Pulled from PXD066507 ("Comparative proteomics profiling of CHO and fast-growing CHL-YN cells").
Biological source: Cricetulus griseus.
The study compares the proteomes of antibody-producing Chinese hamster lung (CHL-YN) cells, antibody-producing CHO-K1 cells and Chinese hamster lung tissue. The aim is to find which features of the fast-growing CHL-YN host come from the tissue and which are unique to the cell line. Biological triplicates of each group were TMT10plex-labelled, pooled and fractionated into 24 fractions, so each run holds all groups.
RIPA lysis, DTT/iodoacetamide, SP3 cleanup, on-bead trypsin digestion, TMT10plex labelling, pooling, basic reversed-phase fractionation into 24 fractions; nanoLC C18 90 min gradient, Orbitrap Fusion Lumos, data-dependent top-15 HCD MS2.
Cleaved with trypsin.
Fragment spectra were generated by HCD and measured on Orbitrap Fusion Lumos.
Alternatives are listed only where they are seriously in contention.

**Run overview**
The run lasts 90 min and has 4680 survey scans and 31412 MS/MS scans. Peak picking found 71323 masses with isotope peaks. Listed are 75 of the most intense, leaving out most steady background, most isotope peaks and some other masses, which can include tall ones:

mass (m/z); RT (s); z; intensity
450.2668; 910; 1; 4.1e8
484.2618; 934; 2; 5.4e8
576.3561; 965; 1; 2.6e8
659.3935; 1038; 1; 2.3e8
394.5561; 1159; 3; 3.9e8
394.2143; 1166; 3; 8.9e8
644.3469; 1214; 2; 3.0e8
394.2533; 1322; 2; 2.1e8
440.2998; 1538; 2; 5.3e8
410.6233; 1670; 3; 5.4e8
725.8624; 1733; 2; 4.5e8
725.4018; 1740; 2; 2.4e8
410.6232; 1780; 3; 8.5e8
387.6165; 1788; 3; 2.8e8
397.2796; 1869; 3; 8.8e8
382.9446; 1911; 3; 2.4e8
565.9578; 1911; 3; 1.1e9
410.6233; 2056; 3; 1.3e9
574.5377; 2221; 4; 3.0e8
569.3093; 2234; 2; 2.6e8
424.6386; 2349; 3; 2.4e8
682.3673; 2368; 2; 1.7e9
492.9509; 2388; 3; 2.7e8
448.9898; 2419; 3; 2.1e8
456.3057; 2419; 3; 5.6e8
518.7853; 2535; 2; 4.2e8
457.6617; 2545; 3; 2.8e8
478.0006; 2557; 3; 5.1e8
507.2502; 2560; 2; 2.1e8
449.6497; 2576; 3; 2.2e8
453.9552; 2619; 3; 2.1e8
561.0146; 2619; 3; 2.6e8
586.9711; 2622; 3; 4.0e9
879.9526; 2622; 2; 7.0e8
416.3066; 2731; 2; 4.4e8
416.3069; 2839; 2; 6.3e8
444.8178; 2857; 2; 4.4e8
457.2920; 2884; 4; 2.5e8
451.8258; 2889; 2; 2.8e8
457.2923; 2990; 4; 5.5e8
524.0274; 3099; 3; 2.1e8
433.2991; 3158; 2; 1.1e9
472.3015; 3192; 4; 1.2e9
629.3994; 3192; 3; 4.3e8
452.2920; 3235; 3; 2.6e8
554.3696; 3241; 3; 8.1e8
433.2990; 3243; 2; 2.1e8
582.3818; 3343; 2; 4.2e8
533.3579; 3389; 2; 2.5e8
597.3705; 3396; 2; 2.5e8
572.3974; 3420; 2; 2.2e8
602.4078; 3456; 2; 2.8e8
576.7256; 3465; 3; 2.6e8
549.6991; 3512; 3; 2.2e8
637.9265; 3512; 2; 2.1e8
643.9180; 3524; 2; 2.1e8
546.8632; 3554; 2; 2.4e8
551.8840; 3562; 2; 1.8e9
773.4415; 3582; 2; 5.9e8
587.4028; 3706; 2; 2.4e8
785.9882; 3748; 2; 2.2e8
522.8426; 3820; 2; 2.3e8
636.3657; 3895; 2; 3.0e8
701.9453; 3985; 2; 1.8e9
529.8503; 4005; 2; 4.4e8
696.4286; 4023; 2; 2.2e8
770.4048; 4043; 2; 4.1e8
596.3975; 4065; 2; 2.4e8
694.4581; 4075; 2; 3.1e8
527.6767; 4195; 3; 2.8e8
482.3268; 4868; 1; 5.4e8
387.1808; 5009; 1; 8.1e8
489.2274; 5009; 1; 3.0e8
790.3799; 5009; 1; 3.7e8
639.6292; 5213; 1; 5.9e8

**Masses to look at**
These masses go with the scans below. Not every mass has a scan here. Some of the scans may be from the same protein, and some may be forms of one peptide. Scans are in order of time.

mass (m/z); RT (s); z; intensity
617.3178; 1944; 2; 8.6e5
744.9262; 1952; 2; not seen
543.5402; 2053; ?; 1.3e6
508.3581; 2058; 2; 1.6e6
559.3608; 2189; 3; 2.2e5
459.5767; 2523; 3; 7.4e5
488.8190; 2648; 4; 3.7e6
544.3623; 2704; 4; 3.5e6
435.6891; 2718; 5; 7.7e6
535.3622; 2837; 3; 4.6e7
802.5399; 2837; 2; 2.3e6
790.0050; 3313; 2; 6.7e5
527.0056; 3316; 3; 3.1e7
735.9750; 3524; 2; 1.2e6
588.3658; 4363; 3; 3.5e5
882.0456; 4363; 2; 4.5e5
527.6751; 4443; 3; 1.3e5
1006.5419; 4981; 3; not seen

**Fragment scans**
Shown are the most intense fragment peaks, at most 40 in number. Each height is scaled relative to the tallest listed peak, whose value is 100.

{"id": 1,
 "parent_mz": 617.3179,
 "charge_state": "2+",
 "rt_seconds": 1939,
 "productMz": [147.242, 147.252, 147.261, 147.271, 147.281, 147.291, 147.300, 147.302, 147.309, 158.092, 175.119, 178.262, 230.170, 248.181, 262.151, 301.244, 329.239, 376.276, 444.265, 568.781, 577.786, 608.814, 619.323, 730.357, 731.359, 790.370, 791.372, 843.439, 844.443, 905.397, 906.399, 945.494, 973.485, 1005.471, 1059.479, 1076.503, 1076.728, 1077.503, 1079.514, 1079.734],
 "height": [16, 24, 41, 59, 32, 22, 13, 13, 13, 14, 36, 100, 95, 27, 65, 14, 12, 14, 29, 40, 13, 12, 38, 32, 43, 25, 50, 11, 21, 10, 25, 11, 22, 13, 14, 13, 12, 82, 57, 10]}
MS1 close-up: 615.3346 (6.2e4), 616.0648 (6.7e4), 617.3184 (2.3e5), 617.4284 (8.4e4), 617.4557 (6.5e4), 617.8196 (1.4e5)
Putative IDs: {"(tmt)-VDGDNLESR": "confident, 99%"}
Peak identities: y(1) = 175.119, y(2) = 262.151, y(7) = 790.370, y(8) = 905.397, b(1) = 329.239, b(2) = 444.265, b(5) = 730.357, b(6) = 843.439, y(1)-17 = 158.092, a(1) = 301.244, tag ion = 230.170

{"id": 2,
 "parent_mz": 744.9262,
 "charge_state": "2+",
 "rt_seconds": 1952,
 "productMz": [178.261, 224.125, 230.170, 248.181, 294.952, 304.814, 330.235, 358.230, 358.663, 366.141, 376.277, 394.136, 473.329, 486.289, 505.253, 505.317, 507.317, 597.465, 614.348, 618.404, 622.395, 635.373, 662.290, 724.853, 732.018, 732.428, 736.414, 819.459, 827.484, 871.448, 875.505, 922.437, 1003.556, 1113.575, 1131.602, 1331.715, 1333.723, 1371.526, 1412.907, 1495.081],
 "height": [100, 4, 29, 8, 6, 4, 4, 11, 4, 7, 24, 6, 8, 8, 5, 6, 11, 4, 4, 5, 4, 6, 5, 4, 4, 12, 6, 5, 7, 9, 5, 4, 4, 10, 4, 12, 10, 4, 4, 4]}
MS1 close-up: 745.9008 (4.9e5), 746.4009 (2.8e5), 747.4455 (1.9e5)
Putative IDs: {"(tmt)-QQQEQLEK(tmt)": "confident, 99%"}
Peak identities: y(1) = 376.277, y(2) = 505.317, y(3) = 618.404, y(5) = 875.505, y(6) = 1003.556, b(1) = 358.230, b(2) = 486.289, b(3) = 614.348, b(5) = 871.448, b(7) = 1113.575, a(1) = 330.235, precursor-17^2 = 736.414, tag ion = 230.170

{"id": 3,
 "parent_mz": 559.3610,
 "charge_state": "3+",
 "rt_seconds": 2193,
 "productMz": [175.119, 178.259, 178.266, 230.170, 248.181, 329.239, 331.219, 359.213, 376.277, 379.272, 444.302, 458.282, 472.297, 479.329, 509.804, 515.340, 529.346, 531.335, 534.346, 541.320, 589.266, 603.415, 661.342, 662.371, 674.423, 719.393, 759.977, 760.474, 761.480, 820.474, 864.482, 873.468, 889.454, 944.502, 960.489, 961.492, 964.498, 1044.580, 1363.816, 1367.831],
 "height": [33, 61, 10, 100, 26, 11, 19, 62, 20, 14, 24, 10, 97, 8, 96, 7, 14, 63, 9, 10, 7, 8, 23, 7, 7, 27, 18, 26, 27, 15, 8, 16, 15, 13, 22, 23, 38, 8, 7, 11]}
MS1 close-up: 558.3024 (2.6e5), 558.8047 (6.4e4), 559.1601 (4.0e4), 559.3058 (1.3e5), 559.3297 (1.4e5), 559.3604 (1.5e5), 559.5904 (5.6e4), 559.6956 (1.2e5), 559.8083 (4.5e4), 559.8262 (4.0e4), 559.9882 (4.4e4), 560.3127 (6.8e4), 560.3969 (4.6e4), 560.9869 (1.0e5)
Putative IDs: {"(tmt)-VAK(tmt)VTGGAASK(tmt)": "probable, 90%"}
Peak identities: y(1) = 376.277, y(3) = 534.346, y(7) = 820.474, y(10)^2 = 674.423, b(1) = 329.239, b(3)^2 = 379.272, b(5)^2 = 479.329, tag ion = 230.170

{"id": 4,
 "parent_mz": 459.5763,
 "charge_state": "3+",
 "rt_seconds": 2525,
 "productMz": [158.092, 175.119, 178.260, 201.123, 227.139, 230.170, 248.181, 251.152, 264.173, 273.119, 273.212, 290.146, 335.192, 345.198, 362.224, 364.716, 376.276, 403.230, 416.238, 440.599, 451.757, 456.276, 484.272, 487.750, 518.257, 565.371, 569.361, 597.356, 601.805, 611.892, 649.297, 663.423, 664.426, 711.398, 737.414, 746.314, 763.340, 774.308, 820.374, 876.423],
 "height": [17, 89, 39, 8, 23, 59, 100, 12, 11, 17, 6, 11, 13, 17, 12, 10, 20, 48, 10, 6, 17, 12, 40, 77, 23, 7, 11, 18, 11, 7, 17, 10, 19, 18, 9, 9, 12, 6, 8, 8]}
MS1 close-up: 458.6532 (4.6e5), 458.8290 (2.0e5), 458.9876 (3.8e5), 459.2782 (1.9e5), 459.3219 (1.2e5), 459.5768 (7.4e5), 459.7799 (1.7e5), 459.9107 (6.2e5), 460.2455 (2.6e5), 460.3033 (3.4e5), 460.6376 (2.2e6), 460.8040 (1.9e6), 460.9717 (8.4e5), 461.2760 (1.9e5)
Putative IDs: {"(tmt)-DRLNMDLDR": "confident, 99%"}
Peak identities: y(1) = 175.119, y(2) = 290.146, y(3) = 403.230, y(4) = 518.257, y(5) = 649.297, y(6) = 763.340, y(7) = 876.423, b(1) = 345.198, b(2)^2 = 251.152, b(4)^2 = 364.716, b(6)^2 = 487.750, b(8)^2 = 601.805, y(1)-17 = 158.092, y(2)-17 = 273.119, y(6)-17 = 746.314, b(2)-17 = 484.272, b(3)-17 = 597.356, b(4)-17 = 711.398, tag ion = 230.170

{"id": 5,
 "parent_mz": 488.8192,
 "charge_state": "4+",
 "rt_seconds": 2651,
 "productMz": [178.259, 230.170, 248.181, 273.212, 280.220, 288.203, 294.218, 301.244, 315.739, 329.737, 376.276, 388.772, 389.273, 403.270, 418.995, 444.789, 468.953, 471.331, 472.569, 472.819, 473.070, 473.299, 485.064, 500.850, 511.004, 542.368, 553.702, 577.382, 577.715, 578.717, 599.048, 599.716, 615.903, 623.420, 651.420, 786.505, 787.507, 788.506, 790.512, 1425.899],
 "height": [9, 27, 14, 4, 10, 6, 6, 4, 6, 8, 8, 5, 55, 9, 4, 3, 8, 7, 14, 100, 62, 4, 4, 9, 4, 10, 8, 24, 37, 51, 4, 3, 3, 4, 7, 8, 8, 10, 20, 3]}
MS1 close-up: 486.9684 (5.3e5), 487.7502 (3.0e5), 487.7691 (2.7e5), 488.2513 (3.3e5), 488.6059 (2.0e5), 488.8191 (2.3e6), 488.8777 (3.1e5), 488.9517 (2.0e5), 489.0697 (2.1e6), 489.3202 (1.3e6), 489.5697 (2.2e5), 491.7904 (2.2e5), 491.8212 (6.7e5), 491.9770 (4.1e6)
Putative IDs: {"(tmt)-K(tmt)AFM(ox)GPLK(tmt)K(tmt)": "probable, 90%"}
Peak identities: y(1) = 376.276, y(5)^2 = 500.850, b(1)^2 = 294.218, b(2)^2 = 329.737, b(3)^2 = 403.270, b(3)-17 = 788.506, precursor-64^4 = 472.819, precursor^3 = 651.420, tag ion = 230.170, precursor-64^4 isotope = 473.070

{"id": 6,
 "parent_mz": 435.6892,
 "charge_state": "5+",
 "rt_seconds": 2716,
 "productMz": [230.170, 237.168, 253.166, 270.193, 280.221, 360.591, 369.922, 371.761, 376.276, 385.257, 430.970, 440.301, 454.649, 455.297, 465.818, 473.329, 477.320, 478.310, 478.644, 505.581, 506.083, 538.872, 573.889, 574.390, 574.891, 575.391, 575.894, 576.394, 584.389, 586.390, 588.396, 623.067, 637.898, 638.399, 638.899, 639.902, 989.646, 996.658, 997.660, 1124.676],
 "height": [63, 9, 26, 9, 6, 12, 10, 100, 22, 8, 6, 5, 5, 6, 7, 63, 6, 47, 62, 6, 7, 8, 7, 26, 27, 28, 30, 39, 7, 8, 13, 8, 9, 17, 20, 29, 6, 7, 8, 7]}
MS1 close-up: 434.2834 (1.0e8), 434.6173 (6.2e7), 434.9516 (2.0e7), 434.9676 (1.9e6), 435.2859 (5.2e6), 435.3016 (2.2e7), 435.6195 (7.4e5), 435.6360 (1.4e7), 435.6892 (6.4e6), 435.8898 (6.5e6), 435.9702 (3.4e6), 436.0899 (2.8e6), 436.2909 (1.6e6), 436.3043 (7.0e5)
Putative IDs: {"(tmt)-K(tmt)YK(tmt)PLDLRPK(tmt)": "probable, 90%"}
Peak identities: y(1) = 376.276, y(2) = 473.329, y(2)^2 = 237.168, y(4)^2 = 371.761, b(3)^3 = 369.922, b(6)^3 = 478.310, tag ion = 230.170, b(6)^3 isotope = 478.644

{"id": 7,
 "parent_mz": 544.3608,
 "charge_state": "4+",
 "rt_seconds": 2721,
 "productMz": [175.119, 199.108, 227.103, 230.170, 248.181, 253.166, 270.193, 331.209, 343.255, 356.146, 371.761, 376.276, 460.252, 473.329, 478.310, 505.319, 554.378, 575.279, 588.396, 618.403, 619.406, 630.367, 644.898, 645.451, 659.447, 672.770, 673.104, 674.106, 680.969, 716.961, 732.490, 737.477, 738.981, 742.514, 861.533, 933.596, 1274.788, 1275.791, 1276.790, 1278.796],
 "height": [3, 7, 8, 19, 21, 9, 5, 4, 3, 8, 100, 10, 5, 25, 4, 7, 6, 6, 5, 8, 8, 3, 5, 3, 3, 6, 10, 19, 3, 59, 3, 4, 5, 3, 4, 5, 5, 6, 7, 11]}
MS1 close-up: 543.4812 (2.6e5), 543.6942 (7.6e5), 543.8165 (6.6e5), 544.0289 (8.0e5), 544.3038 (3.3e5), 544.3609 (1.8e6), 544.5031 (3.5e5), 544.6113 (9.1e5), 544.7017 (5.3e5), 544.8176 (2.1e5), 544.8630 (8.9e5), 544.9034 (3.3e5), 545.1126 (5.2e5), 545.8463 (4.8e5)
Same neutral mass as scan 6, in a different charge state and at about the same time. Recurring here: that scan's b(6)^3, y(1), y(2) and y(4)^2.
Putative IDs: {"(tmt)-K(tmt)YK(tmt)PLDLRPK(tmt)": "confident, 99%"}
Peak identities: y(1) = 376.276, y(2) = 473.329, y(4) = 742.514, y(4)^2 = 371.761, b(3)^2 = 554.378, b(5)^2 = 659.447, b(6)^2 = 716.961, b(6)^3 = 478.310, internal-LR = 270.193, tag ion = 230.170

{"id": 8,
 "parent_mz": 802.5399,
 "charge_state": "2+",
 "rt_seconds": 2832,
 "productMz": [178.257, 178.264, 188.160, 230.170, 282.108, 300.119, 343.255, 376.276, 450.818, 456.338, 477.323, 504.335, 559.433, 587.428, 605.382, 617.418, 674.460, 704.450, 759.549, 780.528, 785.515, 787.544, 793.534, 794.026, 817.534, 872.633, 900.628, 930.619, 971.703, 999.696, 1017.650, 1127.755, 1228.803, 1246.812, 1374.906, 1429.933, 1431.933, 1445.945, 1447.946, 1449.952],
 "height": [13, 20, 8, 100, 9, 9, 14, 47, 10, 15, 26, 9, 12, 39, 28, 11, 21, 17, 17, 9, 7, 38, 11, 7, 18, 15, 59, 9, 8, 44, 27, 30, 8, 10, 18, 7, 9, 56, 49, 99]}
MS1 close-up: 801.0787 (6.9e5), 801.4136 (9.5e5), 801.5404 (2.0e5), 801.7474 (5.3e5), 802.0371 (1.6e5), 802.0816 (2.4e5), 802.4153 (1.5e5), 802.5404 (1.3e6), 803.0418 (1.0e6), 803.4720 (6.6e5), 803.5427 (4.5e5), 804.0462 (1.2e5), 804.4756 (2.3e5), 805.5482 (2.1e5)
Putative IDs: {"(tmt)-K(tmt)SLLVQTK(tmt)": "confident, 99%"}
Peak identities: y(1) = 376.276, y(2) = 477.323, y(3) = 605.382, y(4) = 704.450, y(5) = 817.534, y(6) = 930.619, y(7) = 1017.650, b(1) = 587.428, b(2) = 674.460, b(3) = 787.544, b(4) = 900.628, b(4)^2 = 450.818, b(5) = 999.696, b(6) = 1127.755, b(7) = 1228.803, a(1) = 559.433, a(3) = 759.549, a(4) = 872.633, a(5) = 971.703, precursor-18^2 = 793.534, precursor-17^2 = 794.026, tag ion = 230.170

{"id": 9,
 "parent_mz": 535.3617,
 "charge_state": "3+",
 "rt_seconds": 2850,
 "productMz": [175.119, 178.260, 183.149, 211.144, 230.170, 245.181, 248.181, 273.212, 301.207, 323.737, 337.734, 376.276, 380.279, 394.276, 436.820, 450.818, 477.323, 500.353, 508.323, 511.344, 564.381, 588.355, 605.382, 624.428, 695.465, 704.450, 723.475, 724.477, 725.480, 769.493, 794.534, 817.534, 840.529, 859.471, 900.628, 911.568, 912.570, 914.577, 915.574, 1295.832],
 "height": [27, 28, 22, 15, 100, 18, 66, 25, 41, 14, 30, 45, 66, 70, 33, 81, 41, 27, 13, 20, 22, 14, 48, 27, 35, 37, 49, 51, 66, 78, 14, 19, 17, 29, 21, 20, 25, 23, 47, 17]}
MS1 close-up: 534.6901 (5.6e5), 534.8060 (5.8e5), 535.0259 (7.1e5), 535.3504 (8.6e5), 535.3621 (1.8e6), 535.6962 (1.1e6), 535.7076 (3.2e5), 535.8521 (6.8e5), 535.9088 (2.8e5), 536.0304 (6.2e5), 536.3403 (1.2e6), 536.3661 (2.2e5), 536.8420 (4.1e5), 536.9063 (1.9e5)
The same neutral mass as scan 8, at another charge and at about the same time. The peaks in common include scan 8's b(4), b(4)^2, y(1), y(2), y(3), y(4) and y(5).
Putative IDs: {"(tmt)-K(tmt)SLLVQTK(tmt)": "confident, 99%"}
Peak identities: y(1) = 376.276, y(2) = 477.323, y(3) = 605.382, y(4) = 704.450, y(5) = 817.534, b(2)^2 = 337.734, b(3)^2 = 394.276, b(4) = 900.628, b(4)^2 = 450.818, b(5)^2 = 500.353, b(6)^2 = 564.381, y(3)-17 = 588.355, tag ion = 230.170

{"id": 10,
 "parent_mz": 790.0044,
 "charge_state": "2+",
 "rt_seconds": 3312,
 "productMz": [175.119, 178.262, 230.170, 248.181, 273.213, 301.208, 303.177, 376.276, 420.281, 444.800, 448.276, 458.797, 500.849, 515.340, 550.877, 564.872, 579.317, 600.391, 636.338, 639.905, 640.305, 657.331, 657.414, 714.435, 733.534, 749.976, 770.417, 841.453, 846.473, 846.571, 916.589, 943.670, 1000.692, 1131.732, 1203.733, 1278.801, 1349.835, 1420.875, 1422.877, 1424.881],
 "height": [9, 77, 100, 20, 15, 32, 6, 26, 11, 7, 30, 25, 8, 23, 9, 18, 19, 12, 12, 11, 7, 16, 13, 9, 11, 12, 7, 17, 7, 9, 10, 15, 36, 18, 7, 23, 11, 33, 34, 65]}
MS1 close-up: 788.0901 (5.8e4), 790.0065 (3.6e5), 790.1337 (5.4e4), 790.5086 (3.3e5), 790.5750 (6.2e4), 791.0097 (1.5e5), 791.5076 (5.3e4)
Putative IDs: {"(tmt)-AFMGPLK(tmt)K(tmt)": "confident, 99%"}
Peak identities: y(1) = 376.276, y(2) = 733.534, y(4) = 943.670, y(5) = 1000.692, y(5)^2 = 500.849, y(6) = 1131.732, y(7) = 1278.801, y(7)^2 = 639.905, b(1) = 301.208, b(2) = 448.276, b(3) = 579.317, b(4) = 636.338, b(6) = 846.473, b(7) = 1203.733, a(1) = 273.213, a(2) = 420.281, tag ion = 230.170

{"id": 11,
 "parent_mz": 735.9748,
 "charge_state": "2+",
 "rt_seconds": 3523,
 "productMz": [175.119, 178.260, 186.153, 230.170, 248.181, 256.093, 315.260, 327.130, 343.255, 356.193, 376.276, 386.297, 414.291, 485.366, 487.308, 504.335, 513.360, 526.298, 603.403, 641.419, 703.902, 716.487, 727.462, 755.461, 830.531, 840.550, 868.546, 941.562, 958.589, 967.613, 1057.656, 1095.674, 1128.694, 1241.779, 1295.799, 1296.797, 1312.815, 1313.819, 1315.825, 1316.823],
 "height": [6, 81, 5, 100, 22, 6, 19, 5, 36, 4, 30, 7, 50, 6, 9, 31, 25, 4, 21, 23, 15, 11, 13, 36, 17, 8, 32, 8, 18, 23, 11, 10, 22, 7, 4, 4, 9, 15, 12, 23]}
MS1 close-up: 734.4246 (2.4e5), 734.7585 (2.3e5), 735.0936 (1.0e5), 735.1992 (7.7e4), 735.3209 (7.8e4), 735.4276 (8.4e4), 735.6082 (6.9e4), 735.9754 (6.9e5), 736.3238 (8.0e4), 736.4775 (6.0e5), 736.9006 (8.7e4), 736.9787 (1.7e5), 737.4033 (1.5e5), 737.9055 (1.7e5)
Putative IDs: {"(tmt)-LAVQNLVQK(tmt)": "confident, 99%"}
Peak identities: y(1) = 376.276, y(2) = 504.335, y(3) = 603.403, y(4) = 716.487, y(5) = 830.531, y(6) = 958.589, y(7) = 1057.656, y(8) = 1128.694, b(1) = 343.255, b(2) = 414.291, b(3) = 513.360, b(4) = 641.419, b(5) = 755.461, b(6) = 868.546, b(7) = 967.613, b(8) = 1095.674, y(2)-17 = 487.308, y(6)-17 = 941.562, a(1) = 315.260, a(2) = 386.297, a(3) = 485.366, a(6) = 840.550, precursor-17^2 = 727.462, internal-QNL = 356.193, tag ion = 230.170

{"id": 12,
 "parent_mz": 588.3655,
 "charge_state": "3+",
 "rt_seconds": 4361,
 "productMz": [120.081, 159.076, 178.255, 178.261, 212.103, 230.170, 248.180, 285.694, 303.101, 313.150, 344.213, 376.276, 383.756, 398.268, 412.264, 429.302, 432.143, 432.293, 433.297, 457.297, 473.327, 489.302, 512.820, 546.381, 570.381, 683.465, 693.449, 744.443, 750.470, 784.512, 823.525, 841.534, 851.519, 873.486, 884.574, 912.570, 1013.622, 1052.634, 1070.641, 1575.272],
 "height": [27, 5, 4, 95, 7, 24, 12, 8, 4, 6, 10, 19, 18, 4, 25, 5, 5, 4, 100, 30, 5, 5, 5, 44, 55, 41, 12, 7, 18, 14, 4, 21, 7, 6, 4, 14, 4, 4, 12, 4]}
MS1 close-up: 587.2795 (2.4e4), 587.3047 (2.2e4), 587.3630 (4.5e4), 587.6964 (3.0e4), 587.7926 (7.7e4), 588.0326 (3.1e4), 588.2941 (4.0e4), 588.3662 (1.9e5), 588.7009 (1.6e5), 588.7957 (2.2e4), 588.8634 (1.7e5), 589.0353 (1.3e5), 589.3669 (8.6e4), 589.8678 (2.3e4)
Putative IDs: {"(tmt)-NILLTGATGFLGK(tmt)": "confident, 99%"}
Peak identities: y(1) = 376.276, y(2) = 433.297, y(3) = 546.381, y(4) = 693.449, y(5) = 750.470, y(6) = 851.519, b(1) = 344.213, b(2) = 457.297, b(3) = 570.381, b(4) = 683.465, b(5) = 784.512, b(6) = 841.534, b(7) = 912.570, b(8) = 1013.622, b(9) = 1070.641, b(6)-18 = 823.525, b(9)-18 = 1052.634, a(2) = 429.302, a(7) = 884.574, internal-TG = 159.076, F immonium = 120.081, tag ion = 230.170

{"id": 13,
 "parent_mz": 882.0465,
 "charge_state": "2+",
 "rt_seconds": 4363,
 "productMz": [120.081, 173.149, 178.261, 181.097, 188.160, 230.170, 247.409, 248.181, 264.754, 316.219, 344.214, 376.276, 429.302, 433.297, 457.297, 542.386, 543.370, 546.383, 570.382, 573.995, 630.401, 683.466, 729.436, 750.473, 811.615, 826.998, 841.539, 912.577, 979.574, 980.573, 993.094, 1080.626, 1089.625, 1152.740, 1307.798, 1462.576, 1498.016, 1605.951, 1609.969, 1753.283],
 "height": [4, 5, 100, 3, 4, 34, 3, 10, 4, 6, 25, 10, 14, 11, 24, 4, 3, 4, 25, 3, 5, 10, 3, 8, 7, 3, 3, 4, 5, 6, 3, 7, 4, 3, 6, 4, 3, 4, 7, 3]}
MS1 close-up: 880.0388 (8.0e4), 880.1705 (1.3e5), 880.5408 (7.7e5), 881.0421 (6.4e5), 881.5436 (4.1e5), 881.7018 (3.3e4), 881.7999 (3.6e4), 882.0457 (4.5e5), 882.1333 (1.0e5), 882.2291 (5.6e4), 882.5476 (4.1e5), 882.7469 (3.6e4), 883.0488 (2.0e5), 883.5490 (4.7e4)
Same neutral mass as scan 12, in a different charge state and at about the same time. Shared peaks include scan 12's b(3), b(4), b(6), b(7), y(1), y(2), y(3) and y(5).
Putative IDs: {"(tmt)-NILLTGATGFLGK(tmt)": "confident, 99%"}
Peak identities: y(1) = 376.276, y(2) = 433.297, y(3) = 546.383, y(5) = 750.473, y(8) = 979.574, y(9) = 1080.626, b(1) = 344.214, b(2) = 457.297, b(3) = 570.382, b(4) = 683.466, b(6) = 841.539, b(7) = 912.577, a(1) = 316.219, a(2) = 429.302, a(3) = 542.386, F immonium = 120.081, tag ion = 230.170, y(8) isotope = 980.573

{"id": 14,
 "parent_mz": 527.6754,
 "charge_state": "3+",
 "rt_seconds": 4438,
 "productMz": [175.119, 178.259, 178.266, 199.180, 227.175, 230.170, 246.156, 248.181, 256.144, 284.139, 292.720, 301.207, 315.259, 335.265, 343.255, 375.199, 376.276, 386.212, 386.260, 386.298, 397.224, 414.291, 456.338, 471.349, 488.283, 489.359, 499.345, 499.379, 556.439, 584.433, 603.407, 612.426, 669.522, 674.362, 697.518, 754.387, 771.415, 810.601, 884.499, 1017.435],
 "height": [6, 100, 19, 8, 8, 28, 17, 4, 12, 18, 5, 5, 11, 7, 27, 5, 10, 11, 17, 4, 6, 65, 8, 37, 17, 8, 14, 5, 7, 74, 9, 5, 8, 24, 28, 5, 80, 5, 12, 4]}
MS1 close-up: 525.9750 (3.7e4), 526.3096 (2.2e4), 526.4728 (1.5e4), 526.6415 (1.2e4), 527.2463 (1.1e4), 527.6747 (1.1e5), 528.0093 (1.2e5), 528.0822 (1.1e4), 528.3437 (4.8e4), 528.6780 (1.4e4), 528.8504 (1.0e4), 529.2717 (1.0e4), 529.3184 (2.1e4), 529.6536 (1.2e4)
Putative IDs: {"LK(tmt)LLLPWLEAR": "confident, 99%"}
Peak identities: y(1) = 175.119, y(2) = 246.156, y(3) = 375.199, y(4) = 488.283, y(5) = 674.362, y(6) = 771.415, y(6)^2 = 386.212, y(7) = 884.499, b(2) = 471.349, b(3) = 584.433, b(3)^2 = 292.720, b(4) = 697.518, b(5) = 810.601, y(6)-17 = 754.387, b(2)-18^2 = 227.175, a(3) = 556.439, a(4) = 669.522, internal-PW-28 = 256.144, internal-PW = 284.139, internal-LPW = 397.224, tag ion = 230.170

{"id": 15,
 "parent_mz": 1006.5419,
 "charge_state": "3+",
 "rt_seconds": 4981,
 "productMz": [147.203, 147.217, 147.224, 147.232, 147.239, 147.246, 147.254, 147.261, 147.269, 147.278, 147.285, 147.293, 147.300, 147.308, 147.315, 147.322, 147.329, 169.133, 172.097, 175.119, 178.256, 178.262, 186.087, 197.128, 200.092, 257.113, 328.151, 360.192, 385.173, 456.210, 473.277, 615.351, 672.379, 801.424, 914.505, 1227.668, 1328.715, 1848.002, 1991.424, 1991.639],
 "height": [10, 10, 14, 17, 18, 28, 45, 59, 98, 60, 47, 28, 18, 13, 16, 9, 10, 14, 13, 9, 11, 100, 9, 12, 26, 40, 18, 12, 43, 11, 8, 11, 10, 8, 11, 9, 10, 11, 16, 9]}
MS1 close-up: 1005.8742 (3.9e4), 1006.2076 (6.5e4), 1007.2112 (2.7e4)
Putative IDs: no reliable match

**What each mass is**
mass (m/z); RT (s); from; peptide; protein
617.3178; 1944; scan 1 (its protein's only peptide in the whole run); (tmt)-VDGDNLESR; Integrin beta (A0A8C2MDQ6) (rests on one peptide)
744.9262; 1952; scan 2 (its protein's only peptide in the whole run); (tmt)-QQQEQLEK(tmt); Cntrl (rests on one peptide)
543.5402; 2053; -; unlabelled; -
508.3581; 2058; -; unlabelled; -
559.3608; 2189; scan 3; (tmt)-VAK(tmt)VTGGAASK(tmt); Rpl35
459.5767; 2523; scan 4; (tmt)-DRLNMDLDR; Wapl
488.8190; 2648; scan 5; (tmt)-K(tmt)AFM(ox)GPLK(tmt)K(tmt); Rpl3
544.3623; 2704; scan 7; (tmt)-K(tmt)YK(tmt)PLDLRPK(tmt); Rpl35
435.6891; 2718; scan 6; (tmt)-K(tmt)YK(tmt)PLDLRPK(tmt); Rpl35
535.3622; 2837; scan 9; (tmt)-K(tmt)SLLVQTK(tmt); Rpl3
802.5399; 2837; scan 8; (tmt)-K(tmt)SLLVQTK(tmt); Rpl3
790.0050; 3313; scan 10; (tmt)-AFMGPLK(tmt)K(tmt); Rpl3
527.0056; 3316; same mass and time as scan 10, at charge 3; (tmt)-AFMGPLK(tmt)K(tmt); Rpl3
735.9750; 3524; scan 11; (tmt)-LAVQNLVQK(tmt); Clathrin heavy chain (G3HJ89)
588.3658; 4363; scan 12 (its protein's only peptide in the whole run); (tmt)-NILLTGATGFLGK(tmt); Far1 (rests on one peptide)
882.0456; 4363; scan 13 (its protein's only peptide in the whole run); (tmt)-NILLTGATGFLGK(tmt); Far1 (rests on one peptide)
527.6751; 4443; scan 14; LK(tmt)LLLPWLEAR; Clathrin heavy chain (G3HJ89)
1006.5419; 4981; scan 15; unlabelled; -

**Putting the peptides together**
- Scans 3, 6 and 7: 2 peptides of Large ribosomal subunit protein uL29 (Rpl35, A0A8C2QIT5). These scans cover residues 34-44 and 78-87 of its 124 residues.
- Scans 5, 8, 9 and 10: 3 peptides of Large ribosomal subunit protein uL3 (Rpl3, A0A8C2MUL9). These scans cover residues 350-357 and 387-395 of its 404 residues.
- Scans 11 and 14: 2 peptides of Clathrin heavy chain (I79_010729, G3HJ89). These scans cover residues 855-865 and 1800-1808 of its 1960 residues.